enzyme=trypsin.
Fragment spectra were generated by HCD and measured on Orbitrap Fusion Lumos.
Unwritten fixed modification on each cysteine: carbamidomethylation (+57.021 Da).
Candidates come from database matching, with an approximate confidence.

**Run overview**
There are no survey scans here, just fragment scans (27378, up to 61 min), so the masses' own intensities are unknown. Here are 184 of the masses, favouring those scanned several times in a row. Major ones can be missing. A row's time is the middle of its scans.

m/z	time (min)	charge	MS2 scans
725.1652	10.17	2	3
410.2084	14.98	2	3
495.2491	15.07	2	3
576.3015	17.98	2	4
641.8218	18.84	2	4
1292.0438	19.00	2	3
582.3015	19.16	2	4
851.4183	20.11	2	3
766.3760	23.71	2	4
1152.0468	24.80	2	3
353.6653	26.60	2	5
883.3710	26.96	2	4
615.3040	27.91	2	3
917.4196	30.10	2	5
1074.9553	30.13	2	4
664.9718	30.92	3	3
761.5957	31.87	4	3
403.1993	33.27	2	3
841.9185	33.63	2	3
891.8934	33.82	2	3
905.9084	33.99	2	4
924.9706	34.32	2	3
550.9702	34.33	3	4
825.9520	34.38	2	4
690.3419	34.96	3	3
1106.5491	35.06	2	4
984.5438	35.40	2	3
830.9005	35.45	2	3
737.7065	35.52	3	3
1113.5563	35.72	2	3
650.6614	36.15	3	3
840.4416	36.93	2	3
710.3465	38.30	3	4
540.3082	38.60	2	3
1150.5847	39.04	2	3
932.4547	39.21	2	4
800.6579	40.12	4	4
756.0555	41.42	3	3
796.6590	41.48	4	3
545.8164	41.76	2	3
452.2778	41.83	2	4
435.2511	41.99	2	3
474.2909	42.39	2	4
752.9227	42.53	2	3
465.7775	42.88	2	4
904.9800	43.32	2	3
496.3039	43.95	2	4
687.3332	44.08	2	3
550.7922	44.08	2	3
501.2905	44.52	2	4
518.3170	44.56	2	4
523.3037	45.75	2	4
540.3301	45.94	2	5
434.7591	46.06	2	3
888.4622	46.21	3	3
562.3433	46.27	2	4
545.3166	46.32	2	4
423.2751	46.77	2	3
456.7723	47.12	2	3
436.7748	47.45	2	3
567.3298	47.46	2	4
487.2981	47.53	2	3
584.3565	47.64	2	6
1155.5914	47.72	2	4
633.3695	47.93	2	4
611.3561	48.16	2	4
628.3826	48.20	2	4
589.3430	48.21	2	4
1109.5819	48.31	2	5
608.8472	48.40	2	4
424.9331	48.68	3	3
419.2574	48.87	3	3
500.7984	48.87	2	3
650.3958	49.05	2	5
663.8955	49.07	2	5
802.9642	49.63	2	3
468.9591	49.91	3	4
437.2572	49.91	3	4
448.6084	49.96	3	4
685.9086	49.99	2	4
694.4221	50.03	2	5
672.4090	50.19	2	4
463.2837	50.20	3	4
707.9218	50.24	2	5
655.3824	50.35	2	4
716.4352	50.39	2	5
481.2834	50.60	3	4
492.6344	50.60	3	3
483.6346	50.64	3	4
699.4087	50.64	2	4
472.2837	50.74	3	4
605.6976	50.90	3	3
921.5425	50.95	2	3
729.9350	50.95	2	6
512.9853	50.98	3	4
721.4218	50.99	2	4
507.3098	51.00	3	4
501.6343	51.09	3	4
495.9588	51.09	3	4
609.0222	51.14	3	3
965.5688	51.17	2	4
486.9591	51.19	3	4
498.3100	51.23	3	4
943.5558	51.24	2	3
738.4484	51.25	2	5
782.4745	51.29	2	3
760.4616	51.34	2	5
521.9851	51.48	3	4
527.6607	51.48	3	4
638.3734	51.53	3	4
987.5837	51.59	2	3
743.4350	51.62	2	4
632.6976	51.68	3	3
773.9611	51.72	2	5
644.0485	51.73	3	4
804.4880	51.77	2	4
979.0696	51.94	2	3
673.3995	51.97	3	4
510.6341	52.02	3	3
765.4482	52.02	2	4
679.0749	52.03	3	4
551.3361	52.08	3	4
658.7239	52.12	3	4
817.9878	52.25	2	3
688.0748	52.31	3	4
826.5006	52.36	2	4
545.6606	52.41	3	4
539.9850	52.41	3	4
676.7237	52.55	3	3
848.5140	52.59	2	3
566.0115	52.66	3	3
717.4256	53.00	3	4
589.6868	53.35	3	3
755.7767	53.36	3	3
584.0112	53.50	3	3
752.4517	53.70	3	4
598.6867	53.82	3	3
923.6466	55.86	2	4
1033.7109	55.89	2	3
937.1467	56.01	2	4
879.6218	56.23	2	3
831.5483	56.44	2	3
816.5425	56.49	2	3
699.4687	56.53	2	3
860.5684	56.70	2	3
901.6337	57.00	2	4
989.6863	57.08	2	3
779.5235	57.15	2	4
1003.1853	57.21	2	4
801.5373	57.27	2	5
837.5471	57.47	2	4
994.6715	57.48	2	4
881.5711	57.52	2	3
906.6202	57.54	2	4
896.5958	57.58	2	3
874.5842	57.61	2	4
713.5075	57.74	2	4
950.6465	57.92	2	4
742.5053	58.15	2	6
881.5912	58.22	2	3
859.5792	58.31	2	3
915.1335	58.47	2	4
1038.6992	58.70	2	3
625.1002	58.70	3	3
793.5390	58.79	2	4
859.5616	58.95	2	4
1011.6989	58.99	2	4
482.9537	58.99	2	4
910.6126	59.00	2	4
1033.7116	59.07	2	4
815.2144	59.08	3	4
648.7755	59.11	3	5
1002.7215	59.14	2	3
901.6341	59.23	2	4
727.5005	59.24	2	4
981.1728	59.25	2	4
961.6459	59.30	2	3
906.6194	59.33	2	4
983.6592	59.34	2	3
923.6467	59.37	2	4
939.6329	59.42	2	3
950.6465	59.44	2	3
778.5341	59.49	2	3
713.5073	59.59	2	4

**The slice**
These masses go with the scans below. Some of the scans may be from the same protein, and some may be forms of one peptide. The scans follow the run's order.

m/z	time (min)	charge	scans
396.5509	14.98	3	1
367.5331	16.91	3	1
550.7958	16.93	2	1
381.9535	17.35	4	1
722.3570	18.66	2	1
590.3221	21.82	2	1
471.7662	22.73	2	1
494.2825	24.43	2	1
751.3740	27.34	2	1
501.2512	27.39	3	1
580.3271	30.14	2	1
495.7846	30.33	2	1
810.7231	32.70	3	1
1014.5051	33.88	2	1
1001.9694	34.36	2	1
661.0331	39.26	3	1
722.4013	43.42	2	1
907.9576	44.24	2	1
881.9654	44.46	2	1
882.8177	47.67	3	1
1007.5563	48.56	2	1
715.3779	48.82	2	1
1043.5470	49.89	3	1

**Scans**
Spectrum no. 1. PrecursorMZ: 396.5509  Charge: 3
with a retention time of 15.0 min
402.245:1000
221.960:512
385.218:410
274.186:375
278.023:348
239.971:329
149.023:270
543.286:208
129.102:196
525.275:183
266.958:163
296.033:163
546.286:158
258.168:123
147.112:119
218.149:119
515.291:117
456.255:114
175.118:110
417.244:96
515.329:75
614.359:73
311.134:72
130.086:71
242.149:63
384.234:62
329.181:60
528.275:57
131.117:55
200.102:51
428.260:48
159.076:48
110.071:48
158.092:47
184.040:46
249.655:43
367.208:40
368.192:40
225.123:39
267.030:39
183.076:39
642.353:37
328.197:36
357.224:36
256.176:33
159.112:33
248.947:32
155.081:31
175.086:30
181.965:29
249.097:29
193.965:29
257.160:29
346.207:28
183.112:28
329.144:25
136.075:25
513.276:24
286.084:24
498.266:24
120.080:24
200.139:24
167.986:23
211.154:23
Possible sequences:
1. RVEASVEAQAK (prob. 99%)
Assigned peaks: 147.112 = y1+ | 218.149 = y2+ | 346.207 = y3+ | 417.244 = y4+ | 546.286 = y5+ | 256.176 = b2+ | 385.218 = b3+ | 456.255 = b4+ | 543.286 = b5+ | 642.353 = b6+ | 129.102 = y1-H2O+ | 130.086 = y1-NH3+ | 200.139 = y2-H2O+ | 328.197 = y3-H2O+ | 329.181 = y3-NH3+ | 528.275 = y5-H2O+ | 120.080 = b2-NH3++ | 367.208 = b3-H2O+ | 368.192 = b3-NH3+ | 525.275 = b5-H2O+ | 357.224 = a3+ | 428.260 = a4+ | 515.291 = a5+ | 614.359 = a6+ | 311.134 = int EAQ-H2O | 329.144 = int EAQ

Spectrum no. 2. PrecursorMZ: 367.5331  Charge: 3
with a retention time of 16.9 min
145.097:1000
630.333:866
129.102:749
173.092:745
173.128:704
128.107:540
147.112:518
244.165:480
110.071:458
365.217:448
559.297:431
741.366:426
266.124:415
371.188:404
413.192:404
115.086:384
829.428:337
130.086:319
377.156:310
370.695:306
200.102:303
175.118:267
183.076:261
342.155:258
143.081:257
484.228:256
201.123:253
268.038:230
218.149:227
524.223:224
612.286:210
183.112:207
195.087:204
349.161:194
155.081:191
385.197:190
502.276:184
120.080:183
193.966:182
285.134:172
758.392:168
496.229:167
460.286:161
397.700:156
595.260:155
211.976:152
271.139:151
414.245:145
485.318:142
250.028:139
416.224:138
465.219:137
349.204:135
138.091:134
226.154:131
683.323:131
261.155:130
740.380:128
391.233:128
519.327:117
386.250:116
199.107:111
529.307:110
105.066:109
Possible sequences:
1. VTAAQAGHFAK (prob. 99%)
Assigned peaks: 147.112 = y1+ | 218.149 = y2+ | 365.217 = y3+ | 183.112 = y3++ | 502.276 = y4+ | 559.297 = y5+ | 630.333 = y6+ | 758.392 = y7+ | 829.428 = y8+ | 201.123 = b2+ | 129.102 = y1-H2O+ | 130.086 = y1-NH3+ | 741.366 = y7-NH3+ | 371.188 = y7-NH3++ | 173.128 = a2+ | 244.165 = a3+ | 266.124 = int AGH | 271.139 = int AAQ | 342.155 = int GHF | 413.192 = int AGHF | 110.071 = Imm-H | 120.080 = Imm-F

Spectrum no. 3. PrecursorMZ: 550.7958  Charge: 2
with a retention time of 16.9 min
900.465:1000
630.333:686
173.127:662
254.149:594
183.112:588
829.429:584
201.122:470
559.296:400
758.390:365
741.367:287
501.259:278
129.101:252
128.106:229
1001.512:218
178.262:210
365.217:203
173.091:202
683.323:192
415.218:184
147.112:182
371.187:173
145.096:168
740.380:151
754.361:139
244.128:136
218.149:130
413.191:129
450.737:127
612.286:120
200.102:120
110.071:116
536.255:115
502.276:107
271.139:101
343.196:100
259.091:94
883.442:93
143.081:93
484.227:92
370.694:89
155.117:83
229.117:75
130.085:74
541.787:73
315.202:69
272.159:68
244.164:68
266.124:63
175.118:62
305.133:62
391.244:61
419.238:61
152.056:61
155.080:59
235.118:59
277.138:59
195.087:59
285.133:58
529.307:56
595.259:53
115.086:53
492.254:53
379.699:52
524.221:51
The same neutral mass as scan 2, at another charge and at about the same time. Shared peaks include scan 2's y1+, y2+, y3+, y4+, y5+, y6+, y7+ and y8+.
Possible sequences:
1. VTAAQAGHFAK (prob. 99%)
Assigned peaks: 147.112 = y1+ | 218.149 = y2+ | 365.217 = y3+ | 502.276 = y4+ | 559.296 = y5+ | 630.333 = y6+ | 758.390 = y7+ | 379.699 = y7++ | 829.429 = y8+ | 415.218 = y8++ | 900.465 = y9+ | 450.737 = y9++ | 1001.512 = y10+ | 501.259 = y10++ | 201.122 = b2+ | 272.159 = b3+ | 343.196 = b4+ | 883.442 = b9+ | 129.101 = y1-H2O+ | 130.085 = y1-NH3+ | 741.367 = y7-NH3+ | 371.187 = y7-NH3++ | 492.254 = y10-H2O++ | 183.112 = b2-H2O+ | 254.149 = b3-H2O+ | 173.127 = a2+ | 244.164 = a3+ | 315.202 = a4+ | 541.787 = precursor-H2O++ | 115.086 = int AA-CO | 143.081 = int AA | 145.096 = int TA-CO | 155.080 = int TA-H2O | 173.091 = int TA | 195.087 = int GH | 200.102 = int AQ | 244.128 = int TAA | 266.124 = int AGH | 271.139 = int AAQ | 285.133 = int HF | 413.191 = int AGHF | 110.071 = Imm-H

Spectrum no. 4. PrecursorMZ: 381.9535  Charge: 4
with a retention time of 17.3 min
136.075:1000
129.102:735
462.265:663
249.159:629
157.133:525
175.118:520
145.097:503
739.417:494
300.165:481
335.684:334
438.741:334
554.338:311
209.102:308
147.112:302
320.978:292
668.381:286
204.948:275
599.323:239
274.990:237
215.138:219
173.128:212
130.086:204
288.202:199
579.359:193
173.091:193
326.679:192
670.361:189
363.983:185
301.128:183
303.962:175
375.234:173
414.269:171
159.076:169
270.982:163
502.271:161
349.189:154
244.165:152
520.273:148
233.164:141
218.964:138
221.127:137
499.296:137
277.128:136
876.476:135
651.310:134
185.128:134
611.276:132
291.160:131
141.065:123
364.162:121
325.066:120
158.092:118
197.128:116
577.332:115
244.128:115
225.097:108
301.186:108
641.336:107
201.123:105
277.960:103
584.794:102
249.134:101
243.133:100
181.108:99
Possible sequences:
1. TAALEYHANPRPGK (prob. 99%)
Assigned peaks: 147.112 = y1+ | 301.186 = y3+ | 554.338 = y5+ | 668.381 = y6+ | 739.417 = y7+ | 876.476 = y8+ | 438.741 = y8++ | 520.273 = y9++ | 584.794 = y10++ | 641.336 = y11++ | 173.091 = b2+ | 244.128 = b3+ | 129.102 = y1-H2O+ | 130.086 = y1-NH3+ | 145.097 = a2+ | 136.075 = Imm-Y

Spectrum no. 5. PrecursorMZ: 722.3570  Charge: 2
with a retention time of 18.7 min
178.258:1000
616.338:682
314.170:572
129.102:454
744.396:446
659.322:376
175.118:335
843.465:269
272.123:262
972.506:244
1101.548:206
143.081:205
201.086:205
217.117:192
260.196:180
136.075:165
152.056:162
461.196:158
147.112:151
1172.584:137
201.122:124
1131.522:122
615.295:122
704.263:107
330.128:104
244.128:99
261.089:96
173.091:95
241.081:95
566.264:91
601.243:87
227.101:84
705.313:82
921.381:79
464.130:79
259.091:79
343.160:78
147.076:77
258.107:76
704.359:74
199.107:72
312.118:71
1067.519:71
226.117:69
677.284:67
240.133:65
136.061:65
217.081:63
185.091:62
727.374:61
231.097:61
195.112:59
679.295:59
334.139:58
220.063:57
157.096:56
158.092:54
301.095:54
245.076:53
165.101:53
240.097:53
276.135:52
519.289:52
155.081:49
Possible sequences:
1. AAEAEEVQPTAATR (prob. 99%)
Assigned peaks: 175.118 = y1+ | 519.289 = y5+ | 616.338 = y6+ | 744.396 = y7+ | 843.465 = y8+ | 972.506 = y9+ | 1101.548 = y10+ | 1172.584 = y11+ | 143.081 = b2+ | 272.123 = b3+ | 343.160 = b4+ | 601.243 = b6+ | 158.092 = y1-NH3+ | 727.374 = y7-NH3+ | 244.128 = a3+ | 312.118 = int EAE-H2O | 330.128 = int EAE

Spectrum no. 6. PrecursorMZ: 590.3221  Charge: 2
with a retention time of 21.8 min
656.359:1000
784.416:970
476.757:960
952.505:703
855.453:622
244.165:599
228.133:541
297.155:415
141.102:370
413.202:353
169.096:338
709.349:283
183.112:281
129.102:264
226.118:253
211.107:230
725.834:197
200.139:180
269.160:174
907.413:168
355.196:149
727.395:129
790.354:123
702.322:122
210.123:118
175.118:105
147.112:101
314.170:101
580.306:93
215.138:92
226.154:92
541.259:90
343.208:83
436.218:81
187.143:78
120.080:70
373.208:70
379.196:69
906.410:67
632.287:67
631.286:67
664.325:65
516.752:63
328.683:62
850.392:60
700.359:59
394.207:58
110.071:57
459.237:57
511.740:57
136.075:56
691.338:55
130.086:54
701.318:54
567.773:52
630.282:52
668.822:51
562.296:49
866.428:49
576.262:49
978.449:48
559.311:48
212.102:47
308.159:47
Possible sequences:
1. LNPAGAPSVEPK (prob. 99%)
Assigned peaks: 147.112 = y1+ | 244.165 = y2+ | 373.208 = y3+ | 559.311 = y5+ | 656.359 = y6+ | 328.683 = y6++ | 727.395 = y7+ | 784.416 = y8+ | 855.453 = y9+ | 952.505 = y10+ | 476.757 = y10++ | 228.133 = b2+ | 129.102 = y1-H2O+ | 130.086 = y1-NH3+ | 226.154 = y2-H2O+ | 355.196 = y3-H2O+ | 210.123 = b2-H2O+ | 211.107 = b2-NH3+ | 308.159 = b3-NH3+ | 379.196 = b4-NH3+ | 436.218 = b5-NH3+ | 691.338 = b8-NH3+ | 200.139 = a2+ | 141.102 = int PA-CO | 169.096 = int PA | 212.102 = int NP | 226.118 = int PAG | 297.155 = int PAGA | 394.207 = int PAGAP | 413.202 = int PSVE

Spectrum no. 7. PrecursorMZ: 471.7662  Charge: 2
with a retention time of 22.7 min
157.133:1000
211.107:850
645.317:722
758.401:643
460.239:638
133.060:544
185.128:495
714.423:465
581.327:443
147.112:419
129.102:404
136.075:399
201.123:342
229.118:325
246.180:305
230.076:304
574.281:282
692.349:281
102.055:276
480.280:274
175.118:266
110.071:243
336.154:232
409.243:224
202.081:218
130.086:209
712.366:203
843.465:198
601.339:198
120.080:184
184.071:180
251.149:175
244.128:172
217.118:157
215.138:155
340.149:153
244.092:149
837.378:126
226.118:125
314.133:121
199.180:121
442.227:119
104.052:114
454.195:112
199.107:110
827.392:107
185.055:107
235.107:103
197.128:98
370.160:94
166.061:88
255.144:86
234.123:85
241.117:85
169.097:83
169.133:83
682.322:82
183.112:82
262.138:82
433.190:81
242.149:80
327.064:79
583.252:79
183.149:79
Possible sequences:
1. ALIANPTDK (prob. 99%)
Assigned peaks: 147.112 = y1+ | 262.138 = y2+ | 460.239 = y4+ | 574.281 = y5+ | 645.317 = y6+ | 758.401 = y7+ | 185.128 = b2+ | 129.102 = y1-H2O+ | 130.086 = y1-NH3+ | 244.128 = y2-H2O+ | 442.227 = y4-H2O+ | 157.133 = a2+ | 314.133 = int PTD

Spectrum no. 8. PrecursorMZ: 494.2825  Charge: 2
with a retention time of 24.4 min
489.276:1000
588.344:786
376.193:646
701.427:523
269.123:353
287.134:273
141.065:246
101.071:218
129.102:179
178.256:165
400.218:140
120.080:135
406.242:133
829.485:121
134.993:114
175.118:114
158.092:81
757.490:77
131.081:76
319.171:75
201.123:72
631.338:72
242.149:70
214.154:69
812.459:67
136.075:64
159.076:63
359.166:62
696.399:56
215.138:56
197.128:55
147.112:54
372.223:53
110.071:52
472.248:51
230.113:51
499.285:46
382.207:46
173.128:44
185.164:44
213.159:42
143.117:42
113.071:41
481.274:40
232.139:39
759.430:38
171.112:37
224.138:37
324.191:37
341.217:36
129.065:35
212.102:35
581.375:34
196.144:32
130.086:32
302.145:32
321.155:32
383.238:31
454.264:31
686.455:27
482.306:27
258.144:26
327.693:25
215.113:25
Possible sequences:
1. GTQLVLGSGR (prob. 99%)
Assigned peaks: 175.118 = y1+ | 232.139 = y2+ | 319.171 = y3+ | 376.193 = y4+ | 489.276 = y5+ | 588.344 = y6+ | 701.427 = y7+ | 829.485 = y8+ | 159.076 = b2+ | 287.134 = b3+ | 400.218 = b4+ | 499.285 = b5+ | 158.092 = y1-NH3+ | 215.113 = y2-NH3+ | 302.145 = y3-NH3+ | 359.166 = y4-NH3+ | 472.248 = y5-NH3+ | 812.459 = y8-NH3+ | 406.242 = y8-H2O++ | 141.065 = b2-H2O+ | 269.123 = b3-H2O+ | 382.207 = b4-H2O+ | 481.274 = b5-H2O+ | 131.081 = a2+ | 372.223 = a4+ | 143.117 = int LG-CO | 171.112 = int LG | 185.164 = int LV-CO | 212.102 = int TQ-H2O | 213.159 = int LV | 214.154 = int QL-CO | 230.113 = int TQ | 242.149 = int QL | 258.144 = int LGS | 341.217 = int QLV | 101.071 = Imm-Q

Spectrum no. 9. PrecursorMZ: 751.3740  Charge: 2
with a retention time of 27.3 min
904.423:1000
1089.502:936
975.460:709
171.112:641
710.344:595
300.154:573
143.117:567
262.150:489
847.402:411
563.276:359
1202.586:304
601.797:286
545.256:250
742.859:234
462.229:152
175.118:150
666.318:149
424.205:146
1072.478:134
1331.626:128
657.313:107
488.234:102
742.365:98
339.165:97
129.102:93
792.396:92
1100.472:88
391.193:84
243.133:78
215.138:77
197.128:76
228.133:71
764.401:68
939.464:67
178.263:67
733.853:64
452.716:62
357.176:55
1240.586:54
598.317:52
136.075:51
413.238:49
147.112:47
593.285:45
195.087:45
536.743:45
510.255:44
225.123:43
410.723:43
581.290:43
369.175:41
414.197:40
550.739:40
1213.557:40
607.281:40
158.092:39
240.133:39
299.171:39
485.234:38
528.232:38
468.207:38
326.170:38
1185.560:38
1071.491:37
Possible sequences:
1. GLELNAGHFTAESR (prob. 99%)
Assigned peaks: 175.118 = y1+ | 262.150 = y2+ | 391.193 = y3+ | 462.229 = y4+ | 563.276 = y5+ | 710.344 = y6+ | 847.402 = y7+ | 424.205 = y7++ | 904.423 = y8+ | 452.716 = y8++ | 975.460 = y9+ | 488.234 = y9++ | 1089.502 = y10+ | 545.256 = y10++ | 1202.586 = y11+ | 601.797 = y11++ | 1331.626 = y12+ | 666.318 = y12++ | 171.112 = b2+ | 300.154 = b3+ | 413.238 = b4+ | 598.317 = b6+ | 792.396 = b8+ | 939.464 = b9+ | 1240.586 = b12+ | 158.092 = y1-NH3+ | 1071.491 = y10-H2O+ | 1072.478 = y10-NH3+ | 536.743 = y10-NH3++ | 1185.560 = y11-NH3+ | 593.285 = y11-NH3++ | 657.313 = y12-H2O++ | 510.255 = b5-NH3+ | 581.290 = b6-NH3+ | 143.117 = a2+ | 764.401 = a8+ | 742.365 = precursor-H2O++ | 742.859 = precursor-NH3++ | 195.087 = int GH | 215.138 = int LE-CO | 225.123 = int LE-H2O | 228.133 = int LN | 243.133 = int LE | 299.171 = int LNA | 339.165 = int ELN-H2O | 357.176 = int ELN

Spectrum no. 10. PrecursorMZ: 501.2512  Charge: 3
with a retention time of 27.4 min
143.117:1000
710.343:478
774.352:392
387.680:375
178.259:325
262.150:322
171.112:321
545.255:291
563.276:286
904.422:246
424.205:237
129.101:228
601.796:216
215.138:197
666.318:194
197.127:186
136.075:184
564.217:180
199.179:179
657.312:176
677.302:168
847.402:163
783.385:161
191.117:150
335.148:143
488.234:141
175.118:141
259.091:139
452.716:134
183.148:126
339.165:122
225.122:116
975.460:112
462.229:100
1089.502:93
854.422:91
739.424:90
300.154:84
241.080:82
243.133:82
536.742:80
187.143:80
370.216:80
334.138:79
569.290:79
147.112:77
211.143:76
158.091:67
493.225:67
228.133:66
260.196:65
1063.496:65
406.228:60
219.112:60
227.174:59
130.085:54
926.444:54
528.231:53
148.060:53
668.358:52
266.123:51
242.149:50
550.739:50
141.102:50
The same neutral mass as scan 9, at another charge and at about the same time. Recurring here: scan 9's y8+, y8++, y9+, y9++, y10+, y10++, y11++ and y12++.
Possible sequences:
1. GLELNAGHFTAESR (prob. 99%)
Assigned peaks: 175.118 = y1+ | 262.150 = y2+ | 462.229 = y4+ | 563.276 = y5+ | 710.343 = y6+ | 847.402 = y7+ | 424.205 = y7++ | 904.422 = y8+ | 452.716 = y8++ | 975.460 = y9+ | 488.234 = y9++ | 1089.502 = y10+ | 545.255 = y10++ | 601.796 = y11++ | 666.318 = y12++ | 171.112 = b2+ | 300.154 = b3+ | 158.091 = y1-NH3+ | 536.742 = y10-NH3++ | 657.312 = y12-H2O++ | 143.117 = a2+ | 215.138 = int LE-CO | 225.122 = int LE-H2O | 228.133 = int LN | 243.133 = int LE | 266.123 = int AGH

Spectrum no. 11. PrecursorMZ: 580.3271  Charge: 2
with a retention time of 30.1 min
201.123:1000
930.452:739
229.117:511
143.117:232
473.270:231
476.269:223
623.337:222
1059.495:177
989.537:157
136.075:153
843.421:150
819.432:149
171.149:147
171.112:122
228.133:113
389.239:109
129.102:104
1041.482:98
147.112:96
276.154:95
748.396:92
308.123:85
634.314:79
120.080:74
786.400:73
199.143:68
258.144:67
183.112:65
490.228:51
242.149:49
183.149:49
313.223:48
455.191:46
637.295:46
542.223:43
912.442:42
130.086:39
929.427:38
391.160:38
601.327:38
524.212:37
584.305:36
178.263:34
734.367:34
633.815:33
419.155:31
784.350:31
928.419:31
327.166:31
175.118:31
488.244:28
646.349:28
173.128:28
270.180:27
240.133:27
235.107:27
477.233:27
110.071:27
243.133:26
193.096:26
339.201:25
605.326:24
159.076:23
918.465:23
Possible sequences:
1. AVGLAFQPASAK (prob. 99%)
Assigned peaks: 147.112 = y1+ | 473.270 = y5+ | 601.327 = y6+ | 748.396 = y7+ | 819.432 = y8+ | 989.537 = y10+ | 171.112 = b2+ | 228.133 = b3+ | 129.102 = y1-H2O+ | 130.086 = y1-NH3+ | 201.123 = y2-NH3+ | 584.305 = y6-NH3+ | 143.117 = a2+ | 242.149 = int GLA | 270.180 = int VGL | 327.166 = int PASA | 120.080 = Imm-F

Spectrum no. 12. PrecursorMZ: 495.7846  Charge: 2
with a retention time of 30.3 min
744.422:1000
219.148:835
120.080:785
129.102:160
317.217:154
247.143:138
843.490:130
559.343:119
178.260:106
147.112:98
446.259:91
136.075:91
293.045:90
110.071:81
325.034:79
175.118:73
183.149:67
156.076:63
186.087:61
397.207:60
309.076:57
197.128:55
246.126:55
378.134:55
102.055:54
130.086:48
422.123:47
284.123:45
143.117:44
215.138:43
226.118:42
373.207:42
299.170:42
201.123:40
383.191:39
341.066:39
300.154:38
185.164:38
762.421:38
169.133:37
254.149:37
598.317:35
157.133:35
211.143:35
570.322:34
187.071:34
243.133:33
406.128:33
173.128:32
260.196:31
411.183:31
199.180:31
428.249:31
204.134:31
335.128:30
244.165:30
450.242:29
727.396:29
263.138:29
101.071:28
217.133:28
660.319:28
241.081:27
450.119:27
Possible sequences:
1. FVGQLEGLK (prob. 99%)
Assigned peaks: 147.112 = y1+ | 260.196 = y2+ | 317.217 = y3+ | 446.259 = y4+ | 559.343 = y5+ | 744.422 = y7+ | 843.490 = y8+ | 247.143 = b2+ | 129.102 = y1-H2O+ | 130.086 = y1-NH3+ | 428.249 = y4-H2O+ | 727.396 = y7-NH3+ | 219.148 = a2+ | 186.087 = int GQ | 187.071 = int EG | 215.138 = int LE-CO | 243.133 = int LE | 299.170 = int GQL | 300.154 = int LEG | 101.071 = Imm-Q | 102.055 = Imm-E | 120.080 = Imm-F

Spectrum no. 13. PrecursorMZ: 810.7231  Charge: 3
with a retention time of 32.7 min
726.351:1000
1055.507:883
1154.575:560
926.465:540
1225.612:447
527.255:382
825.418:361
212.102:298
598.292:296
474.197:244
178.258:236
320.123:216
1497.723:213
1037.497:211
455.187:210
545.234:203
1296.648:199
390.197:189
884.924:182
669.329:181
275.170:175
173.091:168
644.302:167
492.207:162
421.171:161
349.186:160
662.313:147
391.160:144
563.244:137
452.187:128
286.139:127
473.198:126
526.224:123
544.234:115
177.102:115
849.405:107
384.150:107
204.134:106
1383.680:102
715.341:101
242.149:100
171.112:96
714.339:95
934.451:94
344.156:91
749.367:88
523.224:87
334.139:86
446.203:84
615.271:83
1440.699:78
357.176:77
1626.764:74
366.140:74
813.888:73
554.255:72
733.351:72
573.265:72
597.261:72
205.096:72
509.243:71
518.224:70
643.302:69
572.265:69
Possible sequences:
1. ATGFDAVAAEGGSAAVETVGAAHDAGK (prob. 99%)
Assigned peaks: 204.134 = y2+ | 275.170 = y3+ | 390.197 = y4+ | 527.255 = y5+ | 598.292 = y6+ | 669.329 = y7+ | 726.351 = y8+ | 825.418 = y9+ | 926.465 = y10+ | 1055.507 = y11+ | 1154.575 = y12+ | 1225.612 = y13+ | 1296.648 = y14+ | 1383.680 = y15+ | 1440.699 = y16+ | 1497.723 = y17+ | 749.367 = y17++ | 1626.764 = y18+ | 813.888 = y18++ | 849.405 = y19++ | 884.924 = y20++ | 934.451 = y21++ | 173.091 = b2+ | 492.207 = b5+ | 563.244 = b6+ | 662.313 = b7+ | 733.351 = b8+ | 509.243 = y5-H2O+ | 1037.497 = y11-H2O+ | 212.102 = b3-H2O+ | 474.197 = b5-H2O+ | 545.234 = b6-H2O+ | 644.302 = b7-H2O+ | 715.341 = b8-H2O+ | 171.112 = int AV | 177.102 = int GF-CO | 205.096 = int GF | 242.149 = int AVA | 286.139 = int DAV | 320.123 = int GFD | 334.139 = int FDA | 357.176 = int DAVA | 391.160 = int GFDA | 421.171 = int TGFD

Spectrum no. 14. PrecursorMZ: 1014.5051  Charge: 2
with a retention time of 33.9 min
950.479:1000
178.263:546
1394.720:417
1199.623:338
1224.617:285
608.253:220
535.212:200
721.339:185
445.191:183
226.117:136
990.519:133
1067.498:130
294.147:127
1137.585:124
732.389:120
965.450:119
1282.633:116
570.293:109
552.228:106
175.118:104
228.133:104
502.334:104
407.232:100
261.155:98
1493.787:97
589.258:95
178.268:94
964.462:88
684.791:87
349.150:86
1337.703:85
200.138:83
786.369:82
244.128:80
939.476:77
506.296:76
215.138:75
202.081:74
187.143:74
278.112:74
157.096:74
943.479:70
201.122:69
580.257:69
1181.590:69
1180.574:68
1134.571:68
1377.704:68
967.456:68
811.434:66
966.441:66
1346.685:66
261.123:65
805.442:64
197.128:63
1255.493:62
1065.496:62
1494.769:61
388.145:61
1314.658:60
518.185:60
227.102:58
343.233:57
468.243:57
Possible sequences:
1. ADSNFVGLSFGQTSDKINK (prob. 99%)
Assigned peaks: 261.155 = y2+ | 502.334 = y4+ | 805.442 = y7+ | 990.519 = y9+ | 1137.585 = y10+ | 1224.617 = y11+ | 1337.703 = y12+ | 1394.720 = y13+ | 1493.787 = y14+ | 388.145 = b4+ | 535.212 = b5+ | 244.128 = y2-NH3+ | 1377.704 = y13-NH3+ | 518.185 = b5-NH3+ | 786.369 = b8-H2O+ | 349.150 = int SNF

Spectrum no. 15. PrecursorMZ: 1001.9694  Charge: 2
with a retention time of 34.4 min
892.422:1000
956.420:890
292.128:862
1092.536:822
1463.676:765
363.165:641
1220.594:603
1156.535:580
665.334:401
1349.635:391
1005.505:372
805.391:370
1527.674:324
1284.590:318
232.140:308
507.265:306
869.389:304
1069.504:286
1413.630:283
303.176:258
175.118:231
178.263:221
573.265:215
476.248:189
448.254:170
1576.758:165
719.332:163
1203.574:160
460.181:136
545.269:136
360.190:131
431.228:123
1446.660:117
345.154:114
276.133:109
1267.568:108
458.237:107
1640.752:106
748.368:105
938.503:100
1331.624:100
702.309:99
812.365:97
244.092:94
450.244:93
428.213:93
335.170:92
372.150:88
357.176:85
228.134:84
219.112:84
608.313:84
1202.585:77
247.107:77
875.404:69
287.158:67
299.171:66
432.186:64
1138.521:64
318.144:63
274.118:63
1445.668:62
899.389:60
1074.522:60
Possible sequences:
1. SGFALNEQSISGM(ox)GTGFAGR (prob. 99%)
Assigned peaks: 175.118 = y1+ | 232.140 = y2+ | 303.176 = y3+ | 450.244 = y4+ | 507.265 = y5+ | 608.313 = y6+ | 665.334 = y7+ | 812.365 = y8+ | 869.389 = y9+ | 956.420 = y10+ | 1069.504 = y11+ | 1156.535 = y12+ | 1284.590 = y13+ | 1413.630 = y14+ | 1527.674 = y15+ | 1640.752 = y16+ | 292.128 = b3+ | 363.165 = b4+ | 476.248 = b5+ | 719.332 = b7+ | 748.368 = y8-CH4SO+ | 805.391 = y9-CH4SO+ | 892.422 = y10-CH4SO+ | 1005.505 = y11-CH4SO+ | 1092.536 = y12-CH4SO+ | 1138.521 = y12-H2O+ | 1220.594 = y13-CH4SO+ | 1267.568 = y13-NH3+ | 1349.635 = y14-CH4SO+ | 1463.676 = y15-CH4SO+ | 1576.758 = y16-CH4SO+ | 274.118 = b3-H2O+ | 345.154 = b4-H2O+ | 458.237 = b5-H2O+ | 573.265 = b6-NH3+ | 702.309 = b7-NH3+ | 1331.624 = b14-CH4SO+ | 335.170 = a4+ | 448.254 = a5+ | 219.112 = int FA | 228.134 = int LN | 244.092 = int NE | 276.133 = int GFA | 299.171 = int ALN | 357.176 = int LNE | 372.150 = int NEQ | 428.213 = int ALNE

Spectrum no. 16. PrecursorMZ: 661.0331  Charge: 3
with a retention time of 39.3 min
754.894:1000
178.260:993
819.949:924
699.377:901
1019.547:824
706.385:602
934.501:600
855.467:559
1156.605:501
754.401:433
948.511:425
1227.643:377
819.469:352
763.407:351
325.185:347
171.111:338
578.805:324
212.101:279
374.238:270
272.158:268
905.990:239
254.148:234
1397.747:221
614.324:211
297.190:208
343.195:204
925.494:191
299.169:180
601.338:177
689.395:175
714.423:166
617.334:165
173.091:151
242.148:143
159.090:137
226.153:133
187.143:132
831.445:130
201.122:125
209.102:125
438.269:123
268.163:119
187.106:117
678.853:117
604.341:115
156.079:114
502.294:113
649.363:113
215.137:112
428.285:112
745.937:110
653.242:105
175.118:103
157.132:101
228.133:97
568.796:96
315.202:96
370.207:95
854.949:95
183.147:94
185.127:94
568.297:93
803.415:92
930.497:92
Possible sequences:
1. LGTALQGLAHAEIGFQGGLK (prob. 99%)
Assigned peaks: 374.238 = y4+ | 502.294 = y5+ | 649.363 = y6+ | 325.185 = y6++ | 706.385 = y7+ | 819.469 = y8+ | 948.511 = y9+ | 1019.547 = y10+ | 1156.605 = y11+ | 578.805 = y11++ | 1227.643 = y12+ | 614.324 = y12++ | 1397.747 = y14+ | 699.377 = y14++ | 763.407 = y15++ | 819.949 = y16++ | 855.467 = y17++ | 905.990 = y18++ | 934.501 = y19++ | 171.111 = b2+ | 272.158 = b3+ | 343.195 = b4+ | 930.497 = y9-H2O+ | 754.401 = y15-H2O++ | 754.894 = y15-NH3++ | 925.494 = y19-H2O++ | 254.148 = b3-H2O+ | 438.269 = b5-H2O+ | 315.202 = a4+ | 157.132 = int AL-CO | 173.091 = int TA | 185.127 = int AL | 209.102 = int AH | 228.133 = int GGL | 242.148 = int LQ | 299.169 = int LQG | 370.207 = int ALQG

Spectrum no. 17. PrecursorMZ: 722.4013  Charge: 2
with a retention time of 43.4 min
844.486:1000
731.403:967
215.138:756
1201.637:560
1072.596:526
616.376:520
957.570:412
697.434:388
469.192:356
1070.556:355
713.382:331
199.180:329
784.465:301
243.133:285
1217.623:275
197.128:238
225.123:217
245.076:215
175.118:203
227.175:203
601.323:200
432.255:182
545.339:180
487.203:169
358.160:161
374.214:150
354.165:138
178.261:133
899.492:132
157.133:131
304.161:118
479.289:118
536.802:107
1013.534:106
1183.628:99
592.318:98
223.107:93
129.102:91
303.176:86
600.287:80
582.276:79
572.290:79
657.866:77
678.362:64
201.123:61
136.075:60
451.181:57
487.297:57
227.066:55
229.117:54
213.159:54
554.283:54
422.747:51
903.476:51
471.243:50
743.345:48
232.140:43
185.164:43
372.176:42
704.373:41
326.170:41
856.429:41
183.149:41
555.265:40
Possible sequences:
1. LLFGNDSPLLAAGR (prob. 99%)
Assigned peaks: 175.118 = y1+ | 232.140 = y2+ | 303.176 = y3+ | 374.214 = y4+ | 487.297 = y5+ | 697.434 = y7+ | 784.465 = y8+ | 899.492 = y9+ | 1013.534 = y10+ | 1070.556 = y11+ | 1217.623 = y12+ | 227.175 = b2+ | 199.180 = a2+
Another precursor seems to contribute: ELEDLLDALKER, 2+, precursor 722.39. Ions: 243.133 = b2+ | 304.161 = y2+ | 372.176 = b3+ | 432.255 = y3+ | 487.203 = b4+ | 545.339 = y4+ | 600.287 = b5+ | 616.376 = y5+ | 731.403 = y6+ | 844.486 = y7+ | 957.570 = y8+ | 1072.596 = y9+ | 1201.637 = y10+

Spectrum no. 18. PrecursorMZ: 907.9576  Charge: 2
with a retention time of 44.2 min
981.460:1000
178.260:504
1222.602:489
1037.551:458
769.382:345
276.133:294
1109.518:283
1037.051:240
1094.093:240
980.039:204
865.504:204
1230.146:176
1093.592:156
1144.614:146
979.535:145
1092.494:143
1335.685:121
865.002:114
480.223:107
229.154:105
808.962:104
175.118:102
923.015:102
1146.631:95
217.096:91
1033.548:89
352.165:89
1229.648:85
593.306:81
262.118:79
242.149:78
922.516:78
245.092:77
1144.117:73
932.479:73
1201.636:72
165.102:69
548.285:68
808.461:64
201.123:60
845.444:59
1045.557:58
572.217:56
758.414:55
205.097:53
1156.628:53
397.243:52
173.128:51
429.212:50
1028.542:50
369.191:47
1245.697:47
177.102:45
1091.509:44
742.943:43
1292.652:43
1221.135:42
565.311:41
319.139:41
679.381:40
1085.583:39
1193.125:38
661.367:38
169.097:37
Possible sequences:
1. GFFQILQPDGTTAYTR (prob. 99%)
Assigned peaks: 175.118 = y1+ | 769.382 = y7+ | 981.460 = y9+ | 1109.518 = y10+ | 1222.602 = y11+ | 1335.685 = y12+ | 205.097 = b2+ | 352.165 = b3+ | 480.223 = b4+ | 593.306 = b5+ | 1091.509 = y10-H2O+ | 1092.494 = y10-NH3+ | 177.102 = a2+ | 565.311 = a5+

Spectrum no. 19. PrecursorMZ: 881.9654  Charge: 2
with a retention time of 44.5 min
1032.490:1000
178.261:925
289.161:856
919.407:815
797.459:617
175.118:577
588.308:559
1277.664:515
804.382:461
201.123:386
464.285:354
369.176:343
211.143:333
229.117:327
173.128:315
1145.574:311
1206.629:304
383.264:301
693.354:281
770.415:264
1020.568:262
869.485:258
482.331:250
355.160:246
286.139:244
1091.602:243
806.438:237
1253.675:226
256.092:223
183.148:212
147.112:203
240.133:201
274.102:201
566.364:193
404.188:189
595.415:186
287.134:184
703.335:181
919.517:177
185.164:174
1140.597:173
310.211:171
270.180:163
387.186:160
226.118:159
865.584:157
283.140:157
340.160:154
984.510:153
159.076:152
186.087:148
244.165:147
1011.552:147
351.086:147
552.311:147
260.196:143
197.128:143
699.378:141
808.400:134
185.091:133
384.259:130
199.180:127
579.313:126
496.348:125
Possible sequences:
1. LDGTVADATLLNDGFLK (prob. 99%)
Assigned peaks: 147.112 = y1+ | 260.196 = y2+ | 464.285 = y4+ | 579.313 = y5+ | 693.354 = y6+ | 806.438 = y7+ | 919.517 = y8+ | 1020.568 = y9+ | 1091.602 = y10+ | 1206.629 = y11+ | 1277.664 = y12+ | 229.117 = b2+ | 286.139 = b3+ | 387.186 = b4+ | 369.176 = b4-H2O+ | 201.123 = a2+ | 256.092 = int DGT-H2O | 274.102 = int DGT

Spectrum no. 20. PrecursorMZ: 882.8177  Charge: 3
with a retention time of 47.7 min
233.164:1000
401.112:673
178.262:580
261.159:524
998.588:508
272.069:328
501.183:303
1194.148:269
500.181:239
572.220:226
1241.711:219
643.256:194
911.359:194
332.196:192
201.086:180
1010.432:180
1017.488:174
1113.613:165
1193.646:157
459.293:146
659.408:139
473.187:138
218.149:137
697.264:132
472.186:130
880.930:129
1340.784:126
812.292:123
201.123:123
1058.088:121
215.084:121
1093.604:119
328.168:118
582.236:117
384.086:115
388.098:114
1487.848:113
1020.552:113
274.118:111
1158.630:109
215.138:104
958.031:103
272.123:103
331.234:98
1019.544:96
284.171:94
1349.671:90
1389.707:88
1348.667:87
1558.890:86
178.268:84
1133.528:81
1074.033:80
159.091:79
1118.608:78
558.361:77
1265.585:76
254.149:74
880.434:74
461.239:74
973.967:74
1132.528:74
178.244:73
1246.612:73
Possible sequences:
1. FLAEASLVEQAFVKDPEITVGALAK (prob. 99%)
Assigned peaks: 218.149 = y2+ | 331.234 = y3+ | 459.293 = y5+ | 558.361 = y6+ | 659.408 = y7+ | 998.588 = y10+ | 1113.613 = y11+ | 1241.711 = y12+ | 1340.784 = y13+ | 1487.848 = y14+ | 1558.890 = y15+ | 958.031 = y18++ | 1058.088 = y20++ | 1093.604 = y21++ | 1193.646 = y23++ | 261.159 = b2+ | 332.196 = b3+ | 461.239 = b4+ | 201.123 = y2-NH3+ | 233.164 = a2+ | 272.123 = int AEA | 1194.148 = y23++ iso1

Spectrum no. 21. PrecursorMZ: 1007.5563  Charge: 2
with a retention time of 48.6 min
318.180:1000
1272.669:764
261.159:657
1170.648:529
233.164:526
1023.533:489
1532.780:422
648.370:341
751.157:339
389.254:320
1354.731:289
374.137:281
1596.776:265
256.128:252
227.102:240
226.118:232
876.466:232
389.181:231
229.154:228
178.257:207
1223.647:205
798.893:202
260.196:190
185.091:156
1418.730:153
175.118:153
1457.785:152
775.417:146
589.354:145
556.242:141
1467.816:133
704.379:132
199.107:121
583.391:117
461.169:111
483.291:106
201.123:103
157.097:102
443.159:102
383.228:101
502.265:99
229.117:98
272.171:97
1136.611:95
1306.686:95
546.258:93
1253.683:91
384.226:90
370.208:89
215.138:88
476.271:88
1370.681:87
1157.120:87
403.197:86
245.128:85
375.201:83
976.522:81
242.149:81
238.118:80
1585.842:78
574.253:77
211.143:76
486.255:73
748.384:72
Possible sequences:
1. AAVGALITM(ox)PEFVDVIVPR (prob. 90%)
Assigned peaks: 175.118 = y1+ | 272.171 = y2+ | 583.391 = y5+ | 1170.648 = y10+ | 1418.730 = y12+ | 242.149 = b3+ | 370.208 = b5+ | 483.291 = b6+ | 1253.683 = y11-CH4SO+ | 1354.731 = y12-CH4SO+ | 1467.816 = y13-CH4SO+

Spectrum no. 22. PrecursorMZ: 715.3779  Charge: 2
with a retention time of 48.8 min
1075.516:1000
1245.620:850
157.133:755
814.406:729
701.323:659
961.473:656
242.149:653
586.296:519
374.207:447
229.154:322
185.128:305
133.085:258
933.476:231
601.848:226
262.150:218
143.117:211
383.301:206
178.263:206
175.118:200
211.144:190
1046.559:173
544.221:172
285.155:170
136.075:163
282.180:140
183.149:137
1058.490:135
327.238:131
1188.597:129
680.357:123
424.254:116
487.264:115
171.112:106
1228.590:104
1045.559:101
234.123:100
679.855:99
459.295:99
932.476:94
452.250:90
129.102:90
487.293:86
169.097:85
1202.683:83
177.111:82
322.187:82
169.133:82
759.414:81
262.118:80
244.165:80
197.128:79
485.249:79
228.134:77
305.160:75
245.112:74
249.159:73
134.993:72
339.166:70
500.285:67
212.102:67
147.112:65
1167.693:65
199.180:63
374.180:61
Possible sequences:
1. AIGLNFIDTYFR (prob. 99%)
Assigned peaks: 175.118 = y1+ | 322.187 = y2+ | 485.249 = y3+ | 586.296 = y4+ | 701.323 = y5+ | 814.406 = y6+ | 961.473 = y7+ | 1075.516 = y8+ | 1188.597 = y9+ | 1245.620 = y10+ | 679.855 = y11++ | 185.128 = b2+ | 242.149 = b3+ | 305.160 = y2-NH3+ | 1058.490 = y8-NH3+ | 1228.590 = y10-NH3+ | 452.250 = b5-NH3+ | 157.133 = a2+ | 143.117 = int IG-CO | 171.112 = int IG | 228.134 = int LN | 234.123 = int NF-CO | 262.118 = int NF | 285.155 = int GLN | 136.075 = Imm-Y | 680.357 = y11++ iso1

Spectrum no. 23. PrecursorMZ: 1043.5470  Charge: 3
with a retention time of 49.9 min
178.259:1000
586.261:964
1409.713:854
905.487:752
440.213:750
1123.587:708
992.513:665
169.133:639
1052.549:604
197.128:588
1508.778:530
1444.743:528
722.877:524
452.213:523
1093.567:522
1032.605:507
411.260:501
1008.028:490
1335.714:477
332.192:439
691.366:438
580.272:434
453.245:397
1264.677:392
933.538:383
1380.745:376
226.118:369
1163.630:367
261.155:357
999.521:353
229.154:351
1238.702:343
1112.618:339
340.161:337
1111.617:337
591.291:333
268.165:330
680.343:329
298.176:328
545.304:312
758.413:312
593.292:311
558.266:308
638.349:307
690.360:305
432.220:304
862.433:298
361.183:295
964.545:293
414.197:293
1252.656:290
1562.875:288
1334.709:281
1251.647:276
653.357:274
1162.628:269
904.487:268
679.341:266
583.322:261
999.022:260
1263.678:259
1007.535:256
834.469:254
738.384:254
Possible sequences:
1. HDLGYPPLVTPTSQIVGTQAFFNVLAGER at M+1 (prob. 90%)
Assigned peaks: 361.183 = y3+ | 432.220 = y4+ | 545.304 = y5+ | 758.413 = y7+ | 905.487 = y8+ | 453.245 = y8++ | 1052.549 = y9+ | 1123.587 = y10+ | 1251.647 = y11+ | 1409.713 = y13+ | 1508.778 = y14+ | 586.261 = b5+ | 992.513 = b9+ | 1093.567 = b10+ | 558.266 = a5+ | 298.176 = int VTP | 411.260 = int PLVT | 414.197 = int PTSQ | 1252.656 = y11+ iso1

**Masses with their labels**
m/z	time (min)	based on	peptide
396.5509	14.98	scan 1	RVEASVEAQAK
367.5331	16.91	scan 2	VTAAQAGHFAK
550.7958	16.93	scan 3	VTAAQAGHFAK
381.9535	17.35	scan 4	TAALEYHANPRPGK
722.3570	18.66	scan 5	AAEAEEVQPTAATR
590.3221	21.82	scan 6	LNPAGAPSVEPK
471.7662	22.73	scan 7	ALIANPTDK
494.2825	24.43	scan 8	GTQLVLGSGR
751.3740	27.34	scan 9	GLELNAGHFTAESR
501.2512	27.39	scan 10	GLELNAGHFTAESR
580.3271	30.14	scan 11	AVGLAFQPASAK
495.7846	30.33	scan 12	FVGQLEGLK
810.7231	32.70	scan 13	ATGFDAVAAEGGSAAVETVGAAHDAGK
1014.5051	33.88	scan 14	ADSNFVGLSFGQTSDKINK
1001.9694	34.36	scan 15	SGFALNEQSISGM(ox)GTGFAGR
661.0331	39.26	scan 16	LGTALQGLAHAEIGFQGGLK
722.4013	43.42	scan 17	LLFGNDSPLLAAGR
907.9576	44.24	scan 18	GFFQILQPDGTTAYTR
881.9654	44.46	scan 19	LDGTVADATLLNDGFLK
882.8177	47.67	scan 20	FLAEASLVEQAFVKDPEITVGALAK
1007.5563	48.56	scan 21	AAVGALITM(ox)PEFVDVIVPR
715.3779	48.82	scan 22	AIGLNFIDTYFR
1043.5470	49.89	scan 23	HDLGYPPLVTPTSQIVGTQAFFNVLAGER at M+1